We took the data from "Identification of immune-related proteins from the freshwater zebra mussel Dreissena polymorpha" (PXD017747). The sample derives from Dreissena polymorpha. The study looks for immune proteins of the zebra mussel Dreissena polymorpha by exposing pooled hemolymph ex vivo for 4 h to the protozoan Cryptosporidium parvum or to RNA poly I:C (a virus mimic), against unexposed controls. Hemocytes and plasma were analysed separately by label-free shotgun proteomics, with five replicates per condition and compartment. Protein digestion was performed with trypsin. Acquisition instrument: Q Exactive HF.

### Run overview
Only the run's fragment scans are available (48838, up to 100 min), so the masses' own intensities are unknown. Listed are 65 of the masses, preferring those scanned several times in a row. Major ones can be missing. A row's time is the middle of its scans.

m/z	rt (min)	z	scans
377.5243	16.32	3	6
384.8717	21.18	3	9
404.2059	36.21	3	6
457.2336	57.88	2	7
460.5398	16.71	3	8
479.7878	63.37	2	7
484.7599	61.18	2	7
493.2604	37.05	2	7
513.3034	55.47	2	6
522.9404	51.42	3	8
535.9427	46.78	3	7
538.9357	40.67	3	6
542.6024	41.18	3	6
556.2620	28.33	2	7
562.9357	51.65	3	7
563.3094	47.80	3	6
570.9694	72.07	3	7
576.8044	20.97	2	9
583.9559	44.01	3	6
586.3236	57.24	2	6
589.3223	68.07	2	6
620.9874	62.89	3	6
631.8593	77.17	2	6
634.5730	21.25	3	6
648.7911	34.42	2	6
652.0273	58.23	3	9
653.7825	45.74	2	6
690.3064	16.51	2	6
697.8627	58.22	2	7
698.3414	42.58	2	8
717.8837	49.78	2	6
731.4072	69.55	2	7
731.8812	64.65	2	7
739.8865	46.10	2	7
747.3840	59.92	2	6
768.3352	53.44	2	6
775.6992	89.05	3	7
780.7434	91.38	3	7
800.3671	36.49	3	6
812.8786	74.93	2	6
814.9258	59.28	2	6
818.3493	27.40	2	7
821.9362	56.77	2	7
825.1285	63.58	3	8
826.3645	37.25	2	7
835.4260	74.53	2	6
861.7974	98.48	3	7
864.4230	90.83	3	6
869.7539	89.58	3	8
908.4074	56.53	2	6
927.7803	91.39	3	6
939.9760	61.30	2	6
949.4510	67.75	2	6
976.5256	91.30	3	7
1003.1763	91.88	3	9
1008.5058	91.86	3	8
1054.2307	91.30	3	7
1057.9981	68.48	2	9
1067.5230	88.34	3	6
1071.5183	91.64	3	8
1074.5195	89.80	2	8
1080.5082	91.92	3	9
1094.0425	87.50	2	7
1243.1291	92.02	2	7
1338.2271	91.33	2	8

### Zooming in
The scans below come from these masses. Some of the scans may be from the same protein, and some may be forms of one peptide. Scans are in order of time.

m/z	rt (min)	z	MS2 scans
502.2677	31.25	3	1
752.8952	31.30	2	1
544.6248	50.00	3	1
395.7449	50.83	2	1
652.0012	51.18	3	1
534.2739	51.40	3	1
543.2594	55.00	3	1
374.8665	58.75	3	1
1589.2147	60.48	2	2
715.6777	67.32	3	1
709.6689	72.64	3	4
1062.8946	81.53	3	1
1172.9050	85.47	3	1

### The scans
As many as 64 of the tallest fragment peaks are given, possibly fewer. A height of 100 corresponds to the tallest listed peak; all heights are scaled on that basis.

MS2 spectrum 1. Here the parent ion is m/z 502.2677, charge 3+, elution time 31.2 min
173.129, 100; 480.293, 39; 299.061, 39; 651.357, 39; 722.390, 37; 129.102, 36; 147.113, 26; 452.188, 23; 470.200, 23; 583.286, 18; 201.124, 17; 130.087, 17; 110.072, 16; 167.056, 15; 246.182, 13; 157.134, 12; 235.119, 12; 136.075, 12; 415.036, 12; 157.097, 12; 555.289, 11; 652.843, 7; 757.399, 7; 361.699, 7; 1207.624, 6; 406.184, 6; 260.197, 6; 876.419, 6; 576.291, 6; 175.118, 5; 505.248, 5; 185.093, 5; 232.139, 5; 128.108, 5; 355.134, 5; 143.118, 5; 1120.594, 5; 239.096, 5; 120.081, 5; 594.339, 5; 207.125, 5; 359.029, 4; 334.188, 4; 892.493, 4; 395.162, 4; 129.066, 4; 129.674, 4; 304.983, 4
Peptide matches:
1. SLPSGGGGGLAGNPHVK	secure
Peak assignments:
173.129, 100 a2; 480.293, 39 y4; 299.061, 39 none; 651.357, 39 y6; 722.390, 37 y7; 129.102, 36 y1-H2O; 147.113, 26 y1; 452.188, 23 none; 470.200, 23 none; 583.286, 18 none; 201.124, 17 b2; 130.087, 17 y1-NH3; 110.072, 16 Imm-H; 167.056, 15 none; 246.182, 13 y2; 157.134, 12 none; 235.119, 12 internal PH; 136.075, 12 none; 415.036, 12 none; 157.097, 12 internal PS-CO; 555.289, 11 none; 652.843, 7 y15^2; 757.399, 7 none; 361.699, 7 y7^2; 1207.624, 6 y14; 406.184, 6 internal GNPH; 260.197, 6 none; 876.419, 6 none; 576.291, 6 none; 175.118, 5 none; 505.248, 5 none; 185.093, 5 internal PS; 232.139, 5 y4-NH3^2; 128.108, 5 none; 355.134, 5 none; 143.118, 5 none; 1120.594, 5 y13; 239.096, 5 none; 120.081, 5 none; 594.339, 5 y5; 207.125, 5 internal PH-CO; 359.029, 4 none; 334.188, 4 internal PHV; 892.493, 4 y9; 395.162, 4 none; 129.066, 4 internal AG; 129.674, 4 none; 304.983, 4 none

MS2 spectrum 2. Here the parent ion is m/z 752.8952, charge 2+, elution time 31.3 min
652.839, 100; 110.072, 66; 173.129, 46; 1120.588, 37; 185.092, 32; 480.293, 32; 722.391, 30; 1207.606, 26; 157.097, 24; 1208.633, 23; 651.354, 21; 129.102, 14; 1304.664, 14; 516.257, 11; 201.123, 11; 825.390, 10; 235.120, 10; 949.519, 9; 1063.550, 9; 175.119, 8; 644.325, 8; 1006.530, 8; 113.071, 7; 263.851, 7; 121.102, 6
The same neutral mass as scan 1, at another charge and at about the same time. Shared peaks include scan 1's b2, y4, y6, y7, y13, y14 and y15^2.
Peptide matches:
1. SLPSGGGGGLAGNPHVK	secure
Peak assignments:
652.839, 100 y15^2; 110.072, 66 Imm-H; 173.129, 46 a2; 1120.588, 37 y13; 185.092, 32 internal PS; 480.293, 32 y4; 722.391, 30 y7; 1207.606, 26 y14; 157.097, 24 internal PS-CO; 1208.633, 23 none; 651.354, 21 y6; 129.102, 14 y1-H2O; 1304.664, 14 y15; 516.257, 11 none; 201.123, 11 b2; 825.390, 10 none; 235.120, 10 internal PH; 949.519, 9 y10; 1063.550, 9 y12; 175.119, 8 none; 644.325, 8 y15-NH3^2; 1006.530, 8 y11; 113.071, 7 none; 263.851, 7 none; 121.102, 6 none

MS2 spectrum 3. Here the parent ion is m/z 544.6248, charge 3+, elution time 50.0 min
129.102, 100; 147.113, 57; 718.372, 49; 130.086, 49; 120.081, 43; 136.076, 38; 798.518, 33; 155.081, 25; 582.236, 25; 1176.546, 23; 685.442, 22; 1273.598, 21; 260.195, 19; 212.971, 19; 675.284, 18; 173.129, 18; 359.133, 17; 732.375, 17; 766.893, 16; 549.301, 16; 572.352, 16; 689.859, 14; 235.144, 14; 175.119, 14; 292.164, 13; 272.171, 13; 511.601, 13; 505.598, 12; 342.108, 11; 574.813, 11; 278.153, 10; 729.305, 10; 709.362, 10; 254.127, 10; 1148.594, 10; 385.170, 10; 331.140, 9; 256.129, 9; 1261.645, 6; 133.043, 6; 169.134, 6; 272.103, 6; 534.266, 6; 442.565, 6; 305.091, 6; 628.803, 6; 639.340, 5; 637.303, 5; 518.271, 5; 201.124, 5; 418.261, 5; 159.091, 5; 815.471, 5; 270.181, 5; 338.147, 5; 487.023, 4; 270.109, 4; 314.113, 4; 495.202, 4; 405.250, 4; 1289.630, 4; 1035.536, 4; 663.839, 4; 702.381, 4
Peptide matches:
1. VPGTEIFRPC[Carbamidomethyl]SGAIK	secure
Peak assignments:
129.102, 100 y1-H2O; 147.113, 57 y1; 718.372, 49 y13^2; 130.086, 49 y1-NH3; 120.081, 43 Imm-F; 136.076, 38 none; 798.518, 33 none; 155.081, 25 none; 582.236, 25 none; 1176.546, 23 none; 685.442, 22 none; 1273.598, 21 none; 260.195, 19 y2; 212.971, 19 none; 675.284, 18 none; 173.129, 18 none; 359.133, 17 none; 732.375, 17 y7; 766.893, 16 y14^2; 549.301, 16 none; 572.352, 16 none; 689.859, 14 y12^2; 235.144, 14 none; 175.119, 14 none; 292.164, 13 none; 272.171, 13 none; 511.601, 13 y14^3; 505.598, 12 none; 342.108, 11 none; 574.813, 11 y10^2; 278.153, 10 none; 729.305, 10 none; 709.362, 10 y13-H2O^2; 254.127, 10 none; 1148.594, 10 none; 385.170, 10 internal PGTE; 331.140, 9 none; 256.129, 9 internal PGT; 1261.645, 6 none; 133.043, 6 Imm-C(cam); 169.134, 6 a2; 272.103, 6 none; 534.266, 6 none; 442.565, 6 none; 305.091, 6 internal C[Carbamidomethyl]SG; 628.803, 6 none; 639.340, 5 y11^2; 637.303, 5 none; 518.271, 5 y9^2; 201.124, 5 none; 418.261, 5 none; 159.091, 5 none; 815.471, 5 none; 270.181, 5 none; 338.147, 5 none; 487.023, 4 none; 270.109, 4 none; 314.113, 4 none; 495.202, 4 none; 405.250, 4 none; 1289.630, 4 none; 1035.536, 4 y9; 663.839, 4 none; 702.381, 4 none

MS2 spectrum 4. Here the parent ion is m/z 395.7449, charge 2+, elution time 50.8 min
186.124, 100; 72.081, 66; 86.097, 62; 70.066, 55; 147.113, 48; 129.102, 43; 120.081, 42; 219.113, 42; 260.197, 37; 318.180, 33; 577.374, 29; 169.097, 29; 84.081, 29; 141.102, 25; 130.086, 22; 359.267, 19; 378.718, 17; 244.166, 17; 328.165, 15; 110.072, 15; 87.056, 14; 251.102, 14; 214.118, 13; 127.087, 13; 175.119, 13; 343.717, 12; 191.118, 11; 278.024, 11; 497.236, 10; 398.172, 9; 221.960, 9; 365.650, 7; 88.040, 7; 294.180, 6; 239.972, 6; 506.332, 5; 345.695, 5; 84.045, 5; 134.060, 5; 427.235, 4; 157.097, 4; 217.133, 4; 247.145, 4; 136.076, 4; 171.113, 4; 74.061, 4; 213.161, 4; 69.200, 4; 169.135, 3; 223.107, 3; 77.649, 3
Peptide matches:
1. NVAFVIK	uncertain
2. NVAFVLK	uncertain
The I/L forms fit the peaks equally well.
Peak assignments, taking the likeliest candidate:
186.124, 100 a2; 72.081, 66 Imm-V; 86.097, 62 Imm-L/I; 70.066, 55 none; 147.113, 48 y1; 129.102, 43 y1-H2O; 120.081, 42 Imm-F; 219.113, 42 internal AF; 260.197, 37 y2; 318.180, 33 internal VAF; 577.374, 29 y5; 169.097, 29 none; 84.081, 29 Imm-K-NH3; 141.102, 25 none; 130.086, 22 y1-NH3; 359.267, 19 y3; 378.718, 17 none; 244.166, 17 none; 328.165, 15 none; 110.072, 15 none; 87.056, 14 a1; 251.102, 14 none; 214.118, 13 b2; 127.087, 13 none; 175.119, 13 none; 343.717, 12 none; 191.118, 11 internal AF-CO; 278.024, 11 none; 497.236, 10 none; 398.172, 9 none; 221.960, 9 none; 365.650, 7 none; 88.040, 7 none; 294.180, 6 none; 239.972, 6 none; 506.332, 5 y4; 345.695, 5 none; 84.045, 5 none; 134.060, 5 none; 427.235, 4 none; 157.097, 4 none; 217.133, 4 none; 247.145, 4 internal FV; 136.076, 4 none; 171.113, 4 internal VA; 74.061, 4 none; 213.161, 4 internal VI; 69.200, 4 none; 169.135, 3 none; 223.107, 3 none; 77.649, 3 none

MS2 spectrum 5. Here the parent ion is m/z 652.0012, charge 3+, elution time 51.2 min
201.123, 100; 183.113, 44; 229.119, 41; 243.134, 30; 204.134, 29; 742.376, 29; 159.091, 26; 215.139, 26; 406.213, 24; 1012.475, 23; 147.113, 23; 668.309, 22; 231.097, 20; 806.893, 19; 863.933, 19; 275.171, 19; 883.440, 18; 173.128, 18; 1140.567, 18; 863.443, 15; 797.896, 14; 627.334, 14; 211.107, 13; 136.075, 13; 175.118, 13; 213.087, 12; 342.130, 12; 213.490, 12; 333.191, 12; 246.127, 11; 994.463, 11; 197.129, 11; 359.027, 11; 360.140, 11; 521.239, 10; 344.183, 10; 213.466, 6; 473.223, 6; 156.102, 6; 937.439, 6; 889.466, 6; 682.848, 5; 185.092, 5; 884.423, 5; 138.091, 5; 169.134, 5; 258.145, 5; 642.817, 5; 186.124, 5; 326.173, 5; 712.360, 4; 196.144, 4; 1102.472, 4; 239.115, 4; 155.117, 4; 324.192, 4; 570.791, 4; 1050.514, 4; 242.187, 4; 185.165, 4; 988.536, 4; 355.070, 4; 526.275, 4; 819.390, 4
Peptide matches:
1. EVIETELKESKFDMAGK	secure
Peak assignments:
201.123, 100 a2; 183.113, 44 none; 229.119, 41 b2; 243.134, 30 internal IE; 204.134, 29 y2; 742.376, 29 y13^2; 159.091, 26 none; 215.139, 26 internal IE-CO; 406.213, 24 y4; 1012.475, 23 y9; 147.113, 23 y1; 668.309, 22 y6; 231.097, 20 internal ET; 806.893, 19 y14^2; 863.933, 19 none; 275.171, 19 y3; 883.440, 18 y8; 173.128, 18 none; 1140.567, 18 y10; 863.443, 15 y15^2; 797.896, 14 y14-H2O^2; 627.334, 14 y11^2; 211.107, 13 b2-H2O; 136.075, 13 none; 175.118, 13 none; 213.087, 12 internal ET-H2O; 342.130, 12 internal ETE-H2O; 213.490, 12 none; 333.191, 12 none; 246.127, 11 none; 994.463, 11 y9-H2O; 197.129, 11 none; 359.027, 11 none; 360.140, 11 internal ETE; 521.239, 10 y5; 344.183, 10 internal IET; 213.466, 6 none; 473.223, 6 internal IETE; 156.102, 6 none; 937.439, 6 none; 889.466, 6 none; 682.848, 5 y12-H2O^2; 185.092, 5 none; 884.423, 5 none; 138.091, 5 y3^2; 169.134, 5 none; 258.145, 5 y3-NH3; 642.817, 5 none; 186.124, 5 y2-H2O; 326.173, 5 internal IET-H2O; 712.360, 4 none; 196.144, 4 none; 1102.472, 4 none; 239.115, 4 none; 155.117, 4 none; 324.192, 4 b3-H2O; 570.791, 4 y10^2; 1050.514, 4 none; 242.187, 4 internal LK; 185.165, 4 none; 988.536, 4 none; 355.070, 4 none; 526.275, 4 none; 819.390, 4 none

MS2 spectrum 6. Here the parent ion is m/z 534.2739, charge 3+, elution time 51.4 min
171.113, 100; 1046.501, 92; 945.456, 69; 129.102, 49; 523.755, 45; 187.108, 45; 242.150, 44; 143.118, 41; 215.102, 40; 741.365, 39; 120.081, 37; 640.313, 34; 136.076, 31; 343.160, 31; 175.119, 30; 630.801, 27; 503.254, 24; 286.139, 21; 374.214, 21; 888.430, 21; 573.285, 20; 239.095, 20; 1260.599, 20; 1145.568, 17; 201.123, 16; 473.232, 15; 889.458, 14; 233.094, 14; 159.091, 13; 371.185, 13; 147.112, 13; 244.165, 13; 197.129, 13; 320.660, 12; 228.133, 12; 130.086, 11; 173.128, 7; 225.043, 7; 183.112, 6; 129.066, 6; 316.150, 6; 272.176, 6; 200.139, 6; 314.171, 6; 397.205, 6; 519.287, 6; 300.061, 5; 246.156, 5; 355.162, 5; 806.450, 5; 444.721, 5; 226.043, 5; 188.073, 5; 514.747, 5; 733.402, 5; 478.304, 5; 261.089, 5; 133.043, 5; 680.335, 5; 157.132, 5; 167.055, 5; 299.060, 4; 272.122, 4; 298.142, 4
Peptide matches:
1. IGAVDVTGFTHEQAR	secure
Peak assignments:
171.113, 100 b2; 1046.501, 92 y9; 945.456, 69 y8; 129.102, 49 none; 523.755, 45 y9^2; 187.108, 45 internal VD-CO; 242.150, 44 b3; 143.118, 41 a2; 215.102, 40 internal VD; 741.365, 39 y6; 120.081, 37 Imm-F; 640.313, 34 y5; 136.076, 31 none; 343.160, 31 internal GAVD; 175.119, 30 y1; 630.801, 27 y11^2; 503.254, 24 y4; 286.139, 21 internal AVD; 374.214, 21 y3; 888.430, 21 y7; 573.285, 20 y10^2; 239.095, 20 none; 1260.599, 20 y11; 1145.568, 17 y10; 201.123, 16 internal VT; 473.232, 15 y8^2; 889.458, 14 none; 233.094, 14 none; 159.091, 13 none; 371.185, 13 y6^2; 147.112, 13 none; 244.165, 13 none; 197.129, 13 none; 320.660, 12 y5^2; 228.133, 12 internal GAV; 130.086, 11 none; 173.128, 7 internal VT-CO; 225.043, 7 none; 183.112, 6 internal VT-H2O; 129.066, 6 internal GA; 316.150, 6 internal DVT; 272.176, 6 none; 200.139, 6 none; 314.171, 6 internal VDV; 397.205, 6 none; 519.287, 6 none; 300.061, 5 none; 246.156, 5 y2; 355.162, 5 none; 806.450, 5 none; 444.721, 5 y7^2; 226.043, 5 none; 188.073, 5 none; 514.747, 5 y9-H2O^2; 733.402, 5 none; 478.304, 5 none; 261.089, 5 none; 133.043, 5 none; 680.335, 5 y12^2; 157.132, 5 none; 167.055, 5 none; 299.060, 4 none; 272.122, 4 none; 298.142, 4 internal DVT-H2O

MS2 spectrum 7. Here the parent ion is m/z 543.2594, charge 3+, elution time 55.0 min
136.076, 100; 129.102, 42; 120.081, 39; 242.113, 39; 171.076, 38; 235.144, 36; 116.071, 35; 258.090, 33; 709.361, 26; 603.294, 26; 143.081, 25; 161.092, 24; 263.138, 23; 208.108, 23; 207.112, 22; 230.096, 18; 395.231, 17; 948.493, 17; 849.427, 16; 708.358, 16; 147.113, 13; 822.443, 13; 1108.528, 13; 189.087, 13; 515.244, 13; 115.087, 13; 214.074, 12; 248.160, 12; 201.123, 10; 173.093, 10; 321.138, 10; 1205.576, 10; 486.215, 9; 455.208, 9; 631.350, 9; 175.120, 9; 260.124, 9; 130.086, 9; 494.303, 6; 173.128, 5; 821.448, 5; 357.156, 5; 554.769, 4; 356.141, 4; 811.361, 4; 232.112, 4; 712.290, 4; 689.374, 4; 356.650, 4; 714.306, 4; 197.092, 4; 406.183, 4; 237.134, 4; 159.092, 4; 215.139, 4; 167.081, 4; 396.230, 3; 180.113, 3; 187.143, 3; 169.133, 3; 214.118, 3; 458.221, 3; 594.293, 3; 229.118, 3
Peptide matches:
1. STAYPC[Carbamidomethyl]VSMHVFTK	secure
Peak assignments:
136.076, 100 Imm-Y; 129.102, 42 y1-H2O; 120.081, 39 Imm-F; 242.113, 39 b3-H2O; 171.076, 38 b2-H2O; 235.144, 36 none; 116.071, 35 y2-NH3^2; 258.090, 33 internal PC[Carbamidomethyl]; 709.361, 26 none; 603.294, 26 y10^2; 143.081, 25 none; 161.092, 24 a2; 263.138, 23 none; 208.108, 23 none; 207.112, 22 none; 230.096, 18 internal PC[Carbamidomethyl]-CO; 395.231, 17 y3; 948.493, 17 y8; 849.427, 16 y7; 708.358, 16 none; 147.113, 13 y1; 822.443, 13 none; 1108.528, 13 y9; 189.087, 13 b2; 515.244, 13 internal MHVF; 115.087, 13 none; 214.074, 12 none; 248.160, 12 y2; 201.123, 10 none; 173.093, 10 internal TA; 321.138, 10 none; 1205.576, 10 y10; 486.215, 9 none; 455.208, 9 internal VSMH; 631.350, 9 y5; 175.120, 9 none; 260.124, 9 b3; 130.086, 9 y1-NH3; 494.303, 6 y4; 173.128, 5 none; 821.448, 5 none; 357.156, 5 none; 554.769, 4 y9^2; 356.141, 4 internal SMH; 811.361, 4 none; 232.112, 4 none; 712.290, 4 internal PC[Carbamidomethyl]VSMH; 689.374, 4 none; 356.650, 4 none; 714.306, 4 none; 197.092, 4 none; 406.183, 4 none; 237.134, 4 internal HV; 159.092, 4 none; 215.139, 4 none; 167.081, 4 none; 396.230, 3 none; 180.113, 3 none; 187.143, 3 none; 169.133, 3 none; 214.118, 3 none; 458.221, 3 none; 594.293, 3 y10-H2O^2; 229.118, 3 none

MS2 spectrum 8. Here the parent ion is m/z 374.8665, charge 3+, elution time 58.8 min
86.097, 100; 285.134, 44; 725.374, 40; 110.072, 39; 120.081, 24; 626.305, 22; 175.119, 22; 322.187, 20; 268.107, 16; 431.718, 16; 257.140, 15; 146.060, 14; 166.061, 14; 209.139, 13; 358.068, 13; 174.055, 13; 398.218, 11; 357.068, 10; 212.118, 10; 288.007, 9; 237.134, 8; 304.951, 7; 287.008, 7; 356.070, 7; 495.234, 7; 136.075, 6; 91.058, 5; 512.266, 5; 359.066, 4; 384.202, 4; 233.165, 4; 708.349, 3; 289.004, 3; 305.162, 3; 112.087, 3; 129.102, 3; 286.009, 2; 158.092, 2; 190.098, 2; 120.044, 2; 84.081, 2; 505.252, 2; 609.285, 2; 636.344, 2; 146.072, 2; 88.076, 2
Peptide matches:
1. IFHAGKM[Oxidation]FR	probable
Peak assignments:
86.097, 100 Imm-L/I; 285.134, 44 internal FH; 725.374, 40 y6; 110.072, 39 Imm-H; 120.081, 24 Imm-F; 626.305, 22 none; 175.119, 22 y1; 322.187, 20 y2; 268.107, 16 none; 431.718, 16 y7^2; 257.140, 15 internal FH-CO; 146.060, 14 none; 166.061, 14 none; 209.139, 13 none; 358.068, 13 none; 174.055, 13 none; 398.218, 11 b3; 357.068, 10 none; 212.118, 10 none; 288.007, 9 none; 237.134, 8 none; 304.951, 7 none; 287.008, 7 none; 356.070, 7 none; 495.234, 7 none; 136.075, 6 none; 91.058, 5 none; 512.266, 5 none; 359.066, 4 none; 384.202, 4 none; 233.165, 4 a2; 708.349, 3 y6-NH3; 289.004, 3 none; 305.162, 3 y2-NH3; 112.087, 3 Imm-R-NH3; 129.102, 3 none; 286.009, 2 none; 158.092, 2 y1-NH3; 190.098, 2 none; 120.044, 2 none; 84.081, 2 Imm-K-NH3; 505.252, 2 y8^2; 609.285, 2 none; 636.344, 2 none; 146.072, 2 none; 88.076, 2 none

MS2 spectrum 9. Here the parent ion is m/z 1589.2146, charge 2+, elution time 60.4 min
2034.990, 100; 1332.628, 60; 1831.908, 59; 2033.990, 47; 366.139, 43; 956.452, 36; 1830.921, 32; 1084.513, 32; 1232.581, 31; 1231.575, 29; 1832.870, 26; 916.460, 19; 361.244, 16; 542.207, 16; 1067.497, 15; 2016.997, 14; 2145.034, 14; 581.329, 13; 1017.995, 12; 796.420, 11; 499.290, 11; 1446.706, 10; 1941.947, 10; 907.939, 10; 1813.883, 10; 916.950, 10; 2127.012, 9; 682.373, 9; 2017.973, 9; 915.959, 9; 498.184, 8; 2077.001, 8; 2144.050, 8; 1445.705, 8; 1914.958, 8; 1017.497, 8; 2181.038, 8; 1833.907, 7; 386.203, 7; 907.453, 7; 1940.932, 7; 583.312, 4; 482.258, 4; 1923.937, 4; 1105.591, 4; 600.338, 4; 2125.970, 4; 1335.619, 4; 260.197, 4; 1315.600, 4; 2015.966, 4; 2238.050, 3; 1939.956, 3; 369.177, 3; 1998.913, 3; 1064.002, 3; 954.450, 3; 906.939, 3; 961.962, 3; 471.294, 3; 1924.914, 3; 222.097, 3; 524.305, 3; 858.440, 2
Peptide matches: no confident match

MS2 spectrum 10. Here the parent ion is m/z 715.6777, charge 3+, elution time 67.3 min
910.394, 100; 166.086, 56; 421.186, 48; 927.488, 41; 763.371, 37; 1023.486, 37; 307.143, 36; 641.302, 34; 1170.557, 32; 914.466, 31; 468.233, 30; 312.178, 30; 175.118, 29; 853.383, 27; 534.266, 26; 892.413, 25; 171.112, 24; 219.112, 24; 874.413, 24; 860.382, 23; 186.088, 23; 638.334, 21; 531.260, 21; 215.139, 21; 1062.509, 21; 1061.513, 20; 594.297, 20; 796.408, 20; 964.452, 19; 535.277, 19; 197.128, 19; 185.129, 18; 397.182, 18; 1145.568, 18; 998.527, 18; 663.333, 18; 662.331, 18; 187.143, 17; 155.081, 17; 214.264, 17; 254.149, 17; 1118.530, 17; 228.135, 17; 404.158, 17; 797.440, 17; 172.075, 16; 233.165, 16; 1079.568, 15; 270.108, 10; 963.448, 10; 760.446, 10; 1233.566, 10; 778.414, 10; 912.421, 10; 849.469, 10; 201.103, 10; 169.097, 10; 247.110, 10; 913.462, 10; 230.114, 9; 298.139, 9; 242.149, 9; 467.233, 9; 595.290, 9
Peptide matches:
1. VM[Oxidation]AGGLEGEIFLGPDAEEHR picked at isotope +2	probable
Peak assignments:
910.394, 100 y8; 166.086, 56 none; 421.186, 48 none; 927.488, 41 none; 763.371, 37 none; 1023.486, 37 y9; 307.143, 36 none; 641.302, 34 y5; 1170.557, 32 y10; 914.466, 31 none; 468.233, 30 none; 312.178, 30 y2; 175.118, 29 y1; 853.383, 27 y7; 534.266, 26 none; 892.413, 25 none; 171.112, 24 none; 219.112, 24 a2; 874.413, 24 none; 860.382, 23 b9; 186.088, 23 internal AGG; 638.334, 21 none; 531.260, 21 none; 215.139, 21 none; 1062.509, 21 none; 1061.513, 20 none; 594.297, 20 none; 796.408, 20 none; 964.452, 19 none; 535.277, 19 none; 197.128, 19 none; 185.129, 18 none; 397.182, 18 none; 1145.568, 18 none; 998.527, 18 none; 663.333, 18 none; 662.331, 18 none; 187.143, 17 none; 155.081, 17 none; 214.264, 17 none; 254.149, 17 b3-CH4SO; 1118.530, 17 none; 228.135, 17 internal GGL; 404.158, 17 none; 797.440, 17 none; 172.075, 16 none; 233.165, 16 none; 1079.568, 15 none; 270.108, 10 internal GPD; 963.448, 10 none; 760.446, 10 none; 1233.566, 10 none; 778.414, 10 none; 912.421, 10 none; 849.469, 10 none; 201.103, 10 none; 169.097, 10 none; 247.110, 10 b2; 913.462, 10 none; 230.114, 9 none; 298.139, 9 none; 242.149, 9 none; 467.233, 9 none; 595.290, 9 none

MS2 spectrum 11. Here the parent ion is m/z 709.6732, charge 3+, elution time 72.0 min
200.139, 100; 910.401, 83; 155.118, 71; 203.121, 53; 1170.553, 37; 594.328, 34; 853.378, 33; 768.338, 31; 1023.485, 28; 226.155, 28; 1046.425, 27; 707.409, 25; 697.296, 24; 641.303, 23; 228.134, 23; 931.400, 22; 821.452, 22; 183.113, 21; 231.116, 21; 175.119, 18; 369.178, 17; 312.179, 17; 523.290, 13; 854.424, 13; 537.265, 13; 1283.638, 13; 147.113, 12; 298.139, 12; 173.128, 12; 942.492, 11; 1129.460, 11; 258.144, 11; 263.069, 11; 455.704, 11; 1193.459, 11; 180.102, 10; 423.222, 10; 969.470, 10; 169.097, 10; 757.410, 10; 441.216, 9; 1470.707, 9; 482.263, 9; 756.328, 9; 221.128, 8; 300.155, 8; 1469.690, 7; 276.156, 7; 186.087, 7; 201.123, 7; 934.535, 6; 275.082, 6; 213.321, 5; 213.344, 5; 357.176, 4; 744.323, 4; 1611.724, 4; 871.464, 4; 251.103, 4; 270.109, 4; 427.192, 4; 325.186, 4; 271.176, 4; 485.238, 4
Peptide matches:
1. VMAGGLEGEIFLGPDAEEHR	probable
Peak assignments:
200.139, 100 none; 910.401, 83 y8; 155.118, 71 none; 203.121, 53 a2; 1170.553, 37 y10; 594.328, 34 none; 853.378, 33 y7; 768.338, 31 none; 1023.485, 28 y9; 226.155, 28 none; 1046.425, 27 none; 707.409, 25 none; 697.296, 24 none; 641.303, 23 y5; 228.134, 23 internal GGL; 931.400, 22 none; 821.452, 22 none; 183.113, 21 none; 231.116, 21 b2; 175.119, 18 y1; 369.178, 17 none; 312.179, 17 y2; 523.290, 13 none; 854.424, 13 none; 537.265, 13 none; 1283.638, 13 y11; 147.113, 12 none; 298.139, 12 none; 173.128, 12 none; 942.492, 11 none; 1129.460, 11 none; 258.144, 11 none; 263.069, 11 none; 455.704, 11 y8^2; 1193.459, 11 none; 180.102, 10 none; 423.222, 10 none; 969.470, 10 none; 169.097, 10 none; 757.410, 10 none; 441.216, 9 y3; 1470.707, 9 none; 482.263, 9 none; 756.328, 9 y6; 221.128, 8 none; 300.155, 8 internal GLE; 1469.690, 7 y13; 276.156, 7 none; 186.087, 7 internal AGG; 201.123, 7 none; 934.535, 6 none; 275.082, 6 none; 213.321, 5 none; 213.344, 5 none; 357.176, 4 internal GGLE; 744.323, 4 none; 1611.724, 4 none; 871.464, 4 none; 251.103, 4 none; 270.109, 4 internal GPD; 427.192, 4 y7^2; 325.186, 4 none; 271.176, 4 none; 485.238, 4 none

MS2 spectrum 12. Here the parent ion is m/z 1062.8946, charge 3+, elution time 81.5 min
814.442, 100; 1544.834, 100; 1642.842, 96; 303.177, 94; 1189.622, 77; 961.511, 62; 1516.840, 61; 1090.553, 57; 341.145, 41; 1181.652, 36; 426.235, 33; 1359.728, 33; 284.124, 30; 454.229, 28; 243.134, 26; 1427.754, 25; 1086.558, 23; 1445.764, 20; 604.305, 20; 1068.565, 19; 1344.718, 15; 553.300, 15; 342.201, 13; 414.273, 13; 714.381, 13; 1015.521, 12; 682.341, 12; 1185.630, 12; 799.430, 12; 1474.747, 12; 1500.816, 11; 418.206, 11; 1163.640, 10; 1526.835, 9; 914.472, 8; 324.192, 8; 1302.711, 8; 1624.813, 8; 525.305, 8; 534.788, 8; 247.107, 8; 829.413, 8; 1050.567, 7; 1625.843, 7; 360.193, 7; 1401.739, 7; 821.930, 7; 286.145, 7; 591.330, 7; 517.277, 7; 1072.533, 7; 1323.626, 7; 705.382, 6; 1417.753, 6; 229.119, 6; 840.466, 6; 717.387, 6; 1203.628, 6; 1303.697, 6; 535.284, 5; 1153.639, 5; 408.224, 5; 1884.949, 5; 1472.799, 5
Peptide matches:
1. ELVATERPTALYTVPADGIVEFPISVDQR	favoured
Peak assignments:
814.442, 100 y7; 1544.834, 100 b14; 1642.842, 96 y15; 303.177, 94 y2; 1189.622, 77 y10; 961.511, 62 y8; 1516.840, 61 a14; 1090.553, 57 y9; 341.145, 41 internal PADG; 1181.652, 36 b11; 426.235, 33 none; 1359.728, 33 y12; 284.124, 30 internal PAD; 454.229, 28 internal PADGI; 243.134, 26 b2; 1427.754, 25 b13-H2O; 1086.558, 23 none; 1445.764, 20 b13; 604.305, 20 y5; 1068.565, 19 b10; 1344.718, 15 b12; 553.300, 15 internal PADGIV; 342.201, 13 b3; 414.273, 13 none; 714.381, 13 b13-H2O^2; 1015.521, 12 none; 682.341, 12 none; 1185.630, 12 y22-H2O^2; 799.430, 12 b7; 1474.747, 12 y13; 1500.816, 11 none; 418.206, 11 y3; 1163.640, 10 b11-H2O; 1526.835, 9 b14-H2O; 914.472, 8 b17^2; 324.192, 8 b3-H2O; 1302.711, 8 y11; 1624.813, 8 none; 525.305, 8 none; 534.788, 8 b10^2; 247.107, 8 none; 829.413, 8 none; 1050.567, 7 b10-H2O; 1625.843, 7 none; 360.193, 7 none; 1401.739, 7 none; 821.930, 7 y15^2; 286.145, 7 none; 591.330, 7 b11^2; 517.277, 7 y4; 1072.533, 7 y9-H2O; 1323.626, 7 none; 705.382, 6 none; 1417.753, 6 none; 229.119, 6 internal VE; 840.466, 6 none; 717.387, 6 y6; 1203.628, 6 none; 1303.697, 6 none; 535.284, 5 none; 1153.639, 5 none; 408.224, 5 none; 1884.949, 5 none; 1472.799, 5 none

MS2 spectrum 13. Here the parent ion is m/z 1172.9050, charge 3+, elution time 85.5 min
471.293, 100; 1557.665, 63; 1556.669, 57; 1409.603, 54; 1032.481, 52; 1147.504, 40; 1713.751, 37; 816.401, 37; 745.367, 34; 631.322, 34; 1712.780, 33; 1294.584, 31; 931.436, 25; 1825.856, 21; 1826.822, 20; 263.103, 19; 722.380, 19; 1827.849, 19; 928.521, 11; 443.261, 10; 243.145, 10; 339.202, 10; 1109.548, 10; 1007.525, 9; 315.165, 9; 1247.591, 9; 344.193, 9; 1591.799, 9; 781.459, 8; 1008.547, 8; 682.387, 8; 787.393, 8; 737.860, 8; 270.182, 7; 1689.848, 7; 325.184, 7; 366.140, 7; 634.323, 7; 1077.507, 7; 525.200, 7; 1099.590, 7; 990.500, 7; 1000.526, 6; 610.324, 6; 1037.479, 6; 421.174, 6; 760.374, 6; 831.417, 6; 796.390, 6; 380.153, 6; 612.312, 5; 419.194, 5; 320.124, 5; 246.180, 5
Peptide matches:
1. VTGGKPLQFGNTFGDAVLGVFDFDTDANC[Carbamidomethyl]PQVK picked at isotope +2	secure
Peak assignments:
471.293, 100 y4; 1557.665, 63 y13 isotope; 1556.669, 57 y13; 1409.603, 54 y12; 1032.481, 52 y9; 1147.504, 40 y10; 1713.751, 37 none; 816.401, 37 y7; 745.367, 34 y6; 631.322, 34 y5; 1712.780, 33 y15; 1294.584, 31 y11; 931.436, 25 y8; 1825.856, 21 y16; 1826.822, 20 none; 263.103, 19 internal FD; 722.380, 19 none; 1827.849, 19 none; 928.521, 11 b9; 443.261, 10 b5; 243.145, 10 internal GGK; 339.202, 10 internal PLQ; 1109.548, 10 none; 1007.525, 9 none; 315.165, 9 b4; 1247.591, 9 none; 344.193, 9 internal TGGK; 1591.799, 9 none; 781.459, 8 b8; 1008.547, 8 none; 682.387, 8 none; 787.393, 8 b16-NH3^2; 737.860, 8 none; 270.182, 7 internal VLG; 1689.848, 7 b17; 325.184, 7 internal PQV; 366.140, 7 none; 634.323, 7 none; 1077.507, 7 none; 525.200, 7 internal FDFD; 1099.590, 7 b11; 990.500, 7 none; 1000.526, 6 none; 610.324, 6 none; 1037.479, 6 none; 421.174, 6 internal TFGD; 760.374, 6 b15^2; 831.417, 6 none; 796.390, 6 none; 380.153, 6 none; 612.312, 5 none; 419.194, 5 internal GVFD; 320.124, 5 internal FGD; 246.180, 5 y2

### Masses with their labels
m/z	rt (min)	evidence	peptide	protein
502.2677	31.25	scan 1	SLPSGGGGGLAGNPHVK	ALIX V-shaped domain-containing protein (A0A9D4HTJ0)
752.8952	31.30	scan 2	SLPSGGGGGLAGNPHVK	ALIX V-shaped domain-containing protein (A0A9D4HTJ0)
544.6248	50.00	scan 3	VPGTEIFRPC[Carbamidomethyl]SGAIK	Tyrosinase copper-binding domain-containing protein (A0A9D4E7C8)
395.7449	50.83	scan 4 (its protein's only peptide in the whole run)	NVAFVIK (I or L uncertain)	COMM domain-containing protein 5 (A0A9D4KPC2) (rests on one peptide)
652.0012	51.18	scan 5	EVIETELKESKFDMAGK	ALIX V-shaped domain-containing protein (A0A9D4HTJ0)
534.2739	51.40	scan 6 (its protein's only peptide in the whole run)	IGAVDVTGFTHEQAR	PDZ domain-containing protein (A0A9D4GZ89) (rests on one peptide)
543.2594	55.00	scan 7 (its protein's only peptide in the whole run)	STAYPC[Carbamidomethyl]VSMHVFTK	C1q domain-containing protein (A0A9D4M4L7) (rests on one peptide)
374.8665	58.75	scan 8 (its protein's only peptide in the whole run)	IFHAGKM[Oxidation]FR	Amine oxidase (A0A9D4K9S2) (rests on one peptide)
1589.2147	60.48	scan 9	no label	-
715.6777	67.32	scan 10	VM[Oxidation]AGGLEGEIFLGPDAEEHR picked at isotope +2	Uncharacterized protein (A0A9D4EWX0)
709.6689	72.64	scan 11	VMAGGLEGEIFLGPDAEEHR	Uncharacterized protein (A0A9D4EWX0)
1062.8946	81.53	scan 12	ELVATERPTALYTVPADGIVEFPISVDQR (uncertain)	-
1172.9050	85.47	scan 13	VTGGKPLQFGNTFGDAVLGVFDFDTDANC[Carbamidomethyl]PQVK picked at isotope +2	Tyrosinase copper-binding domain-containing protein (A0A9D4E7C8)

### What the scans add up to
- Scans 1, 2 and 5: 2 peptides of ALIX V-shaped domain-containing protein (DPMN_056792, A0A9D4HTJ0). These scans cover residues 196-212 and 229-245 of its 336 residues.
- Scans 3 and 13: 2 peptides of Tyrosinase copper-binding domain-containing protein (DPMN_175475, A0A9D4E7C8). These scans cover residues 609-656 of its 785 residues.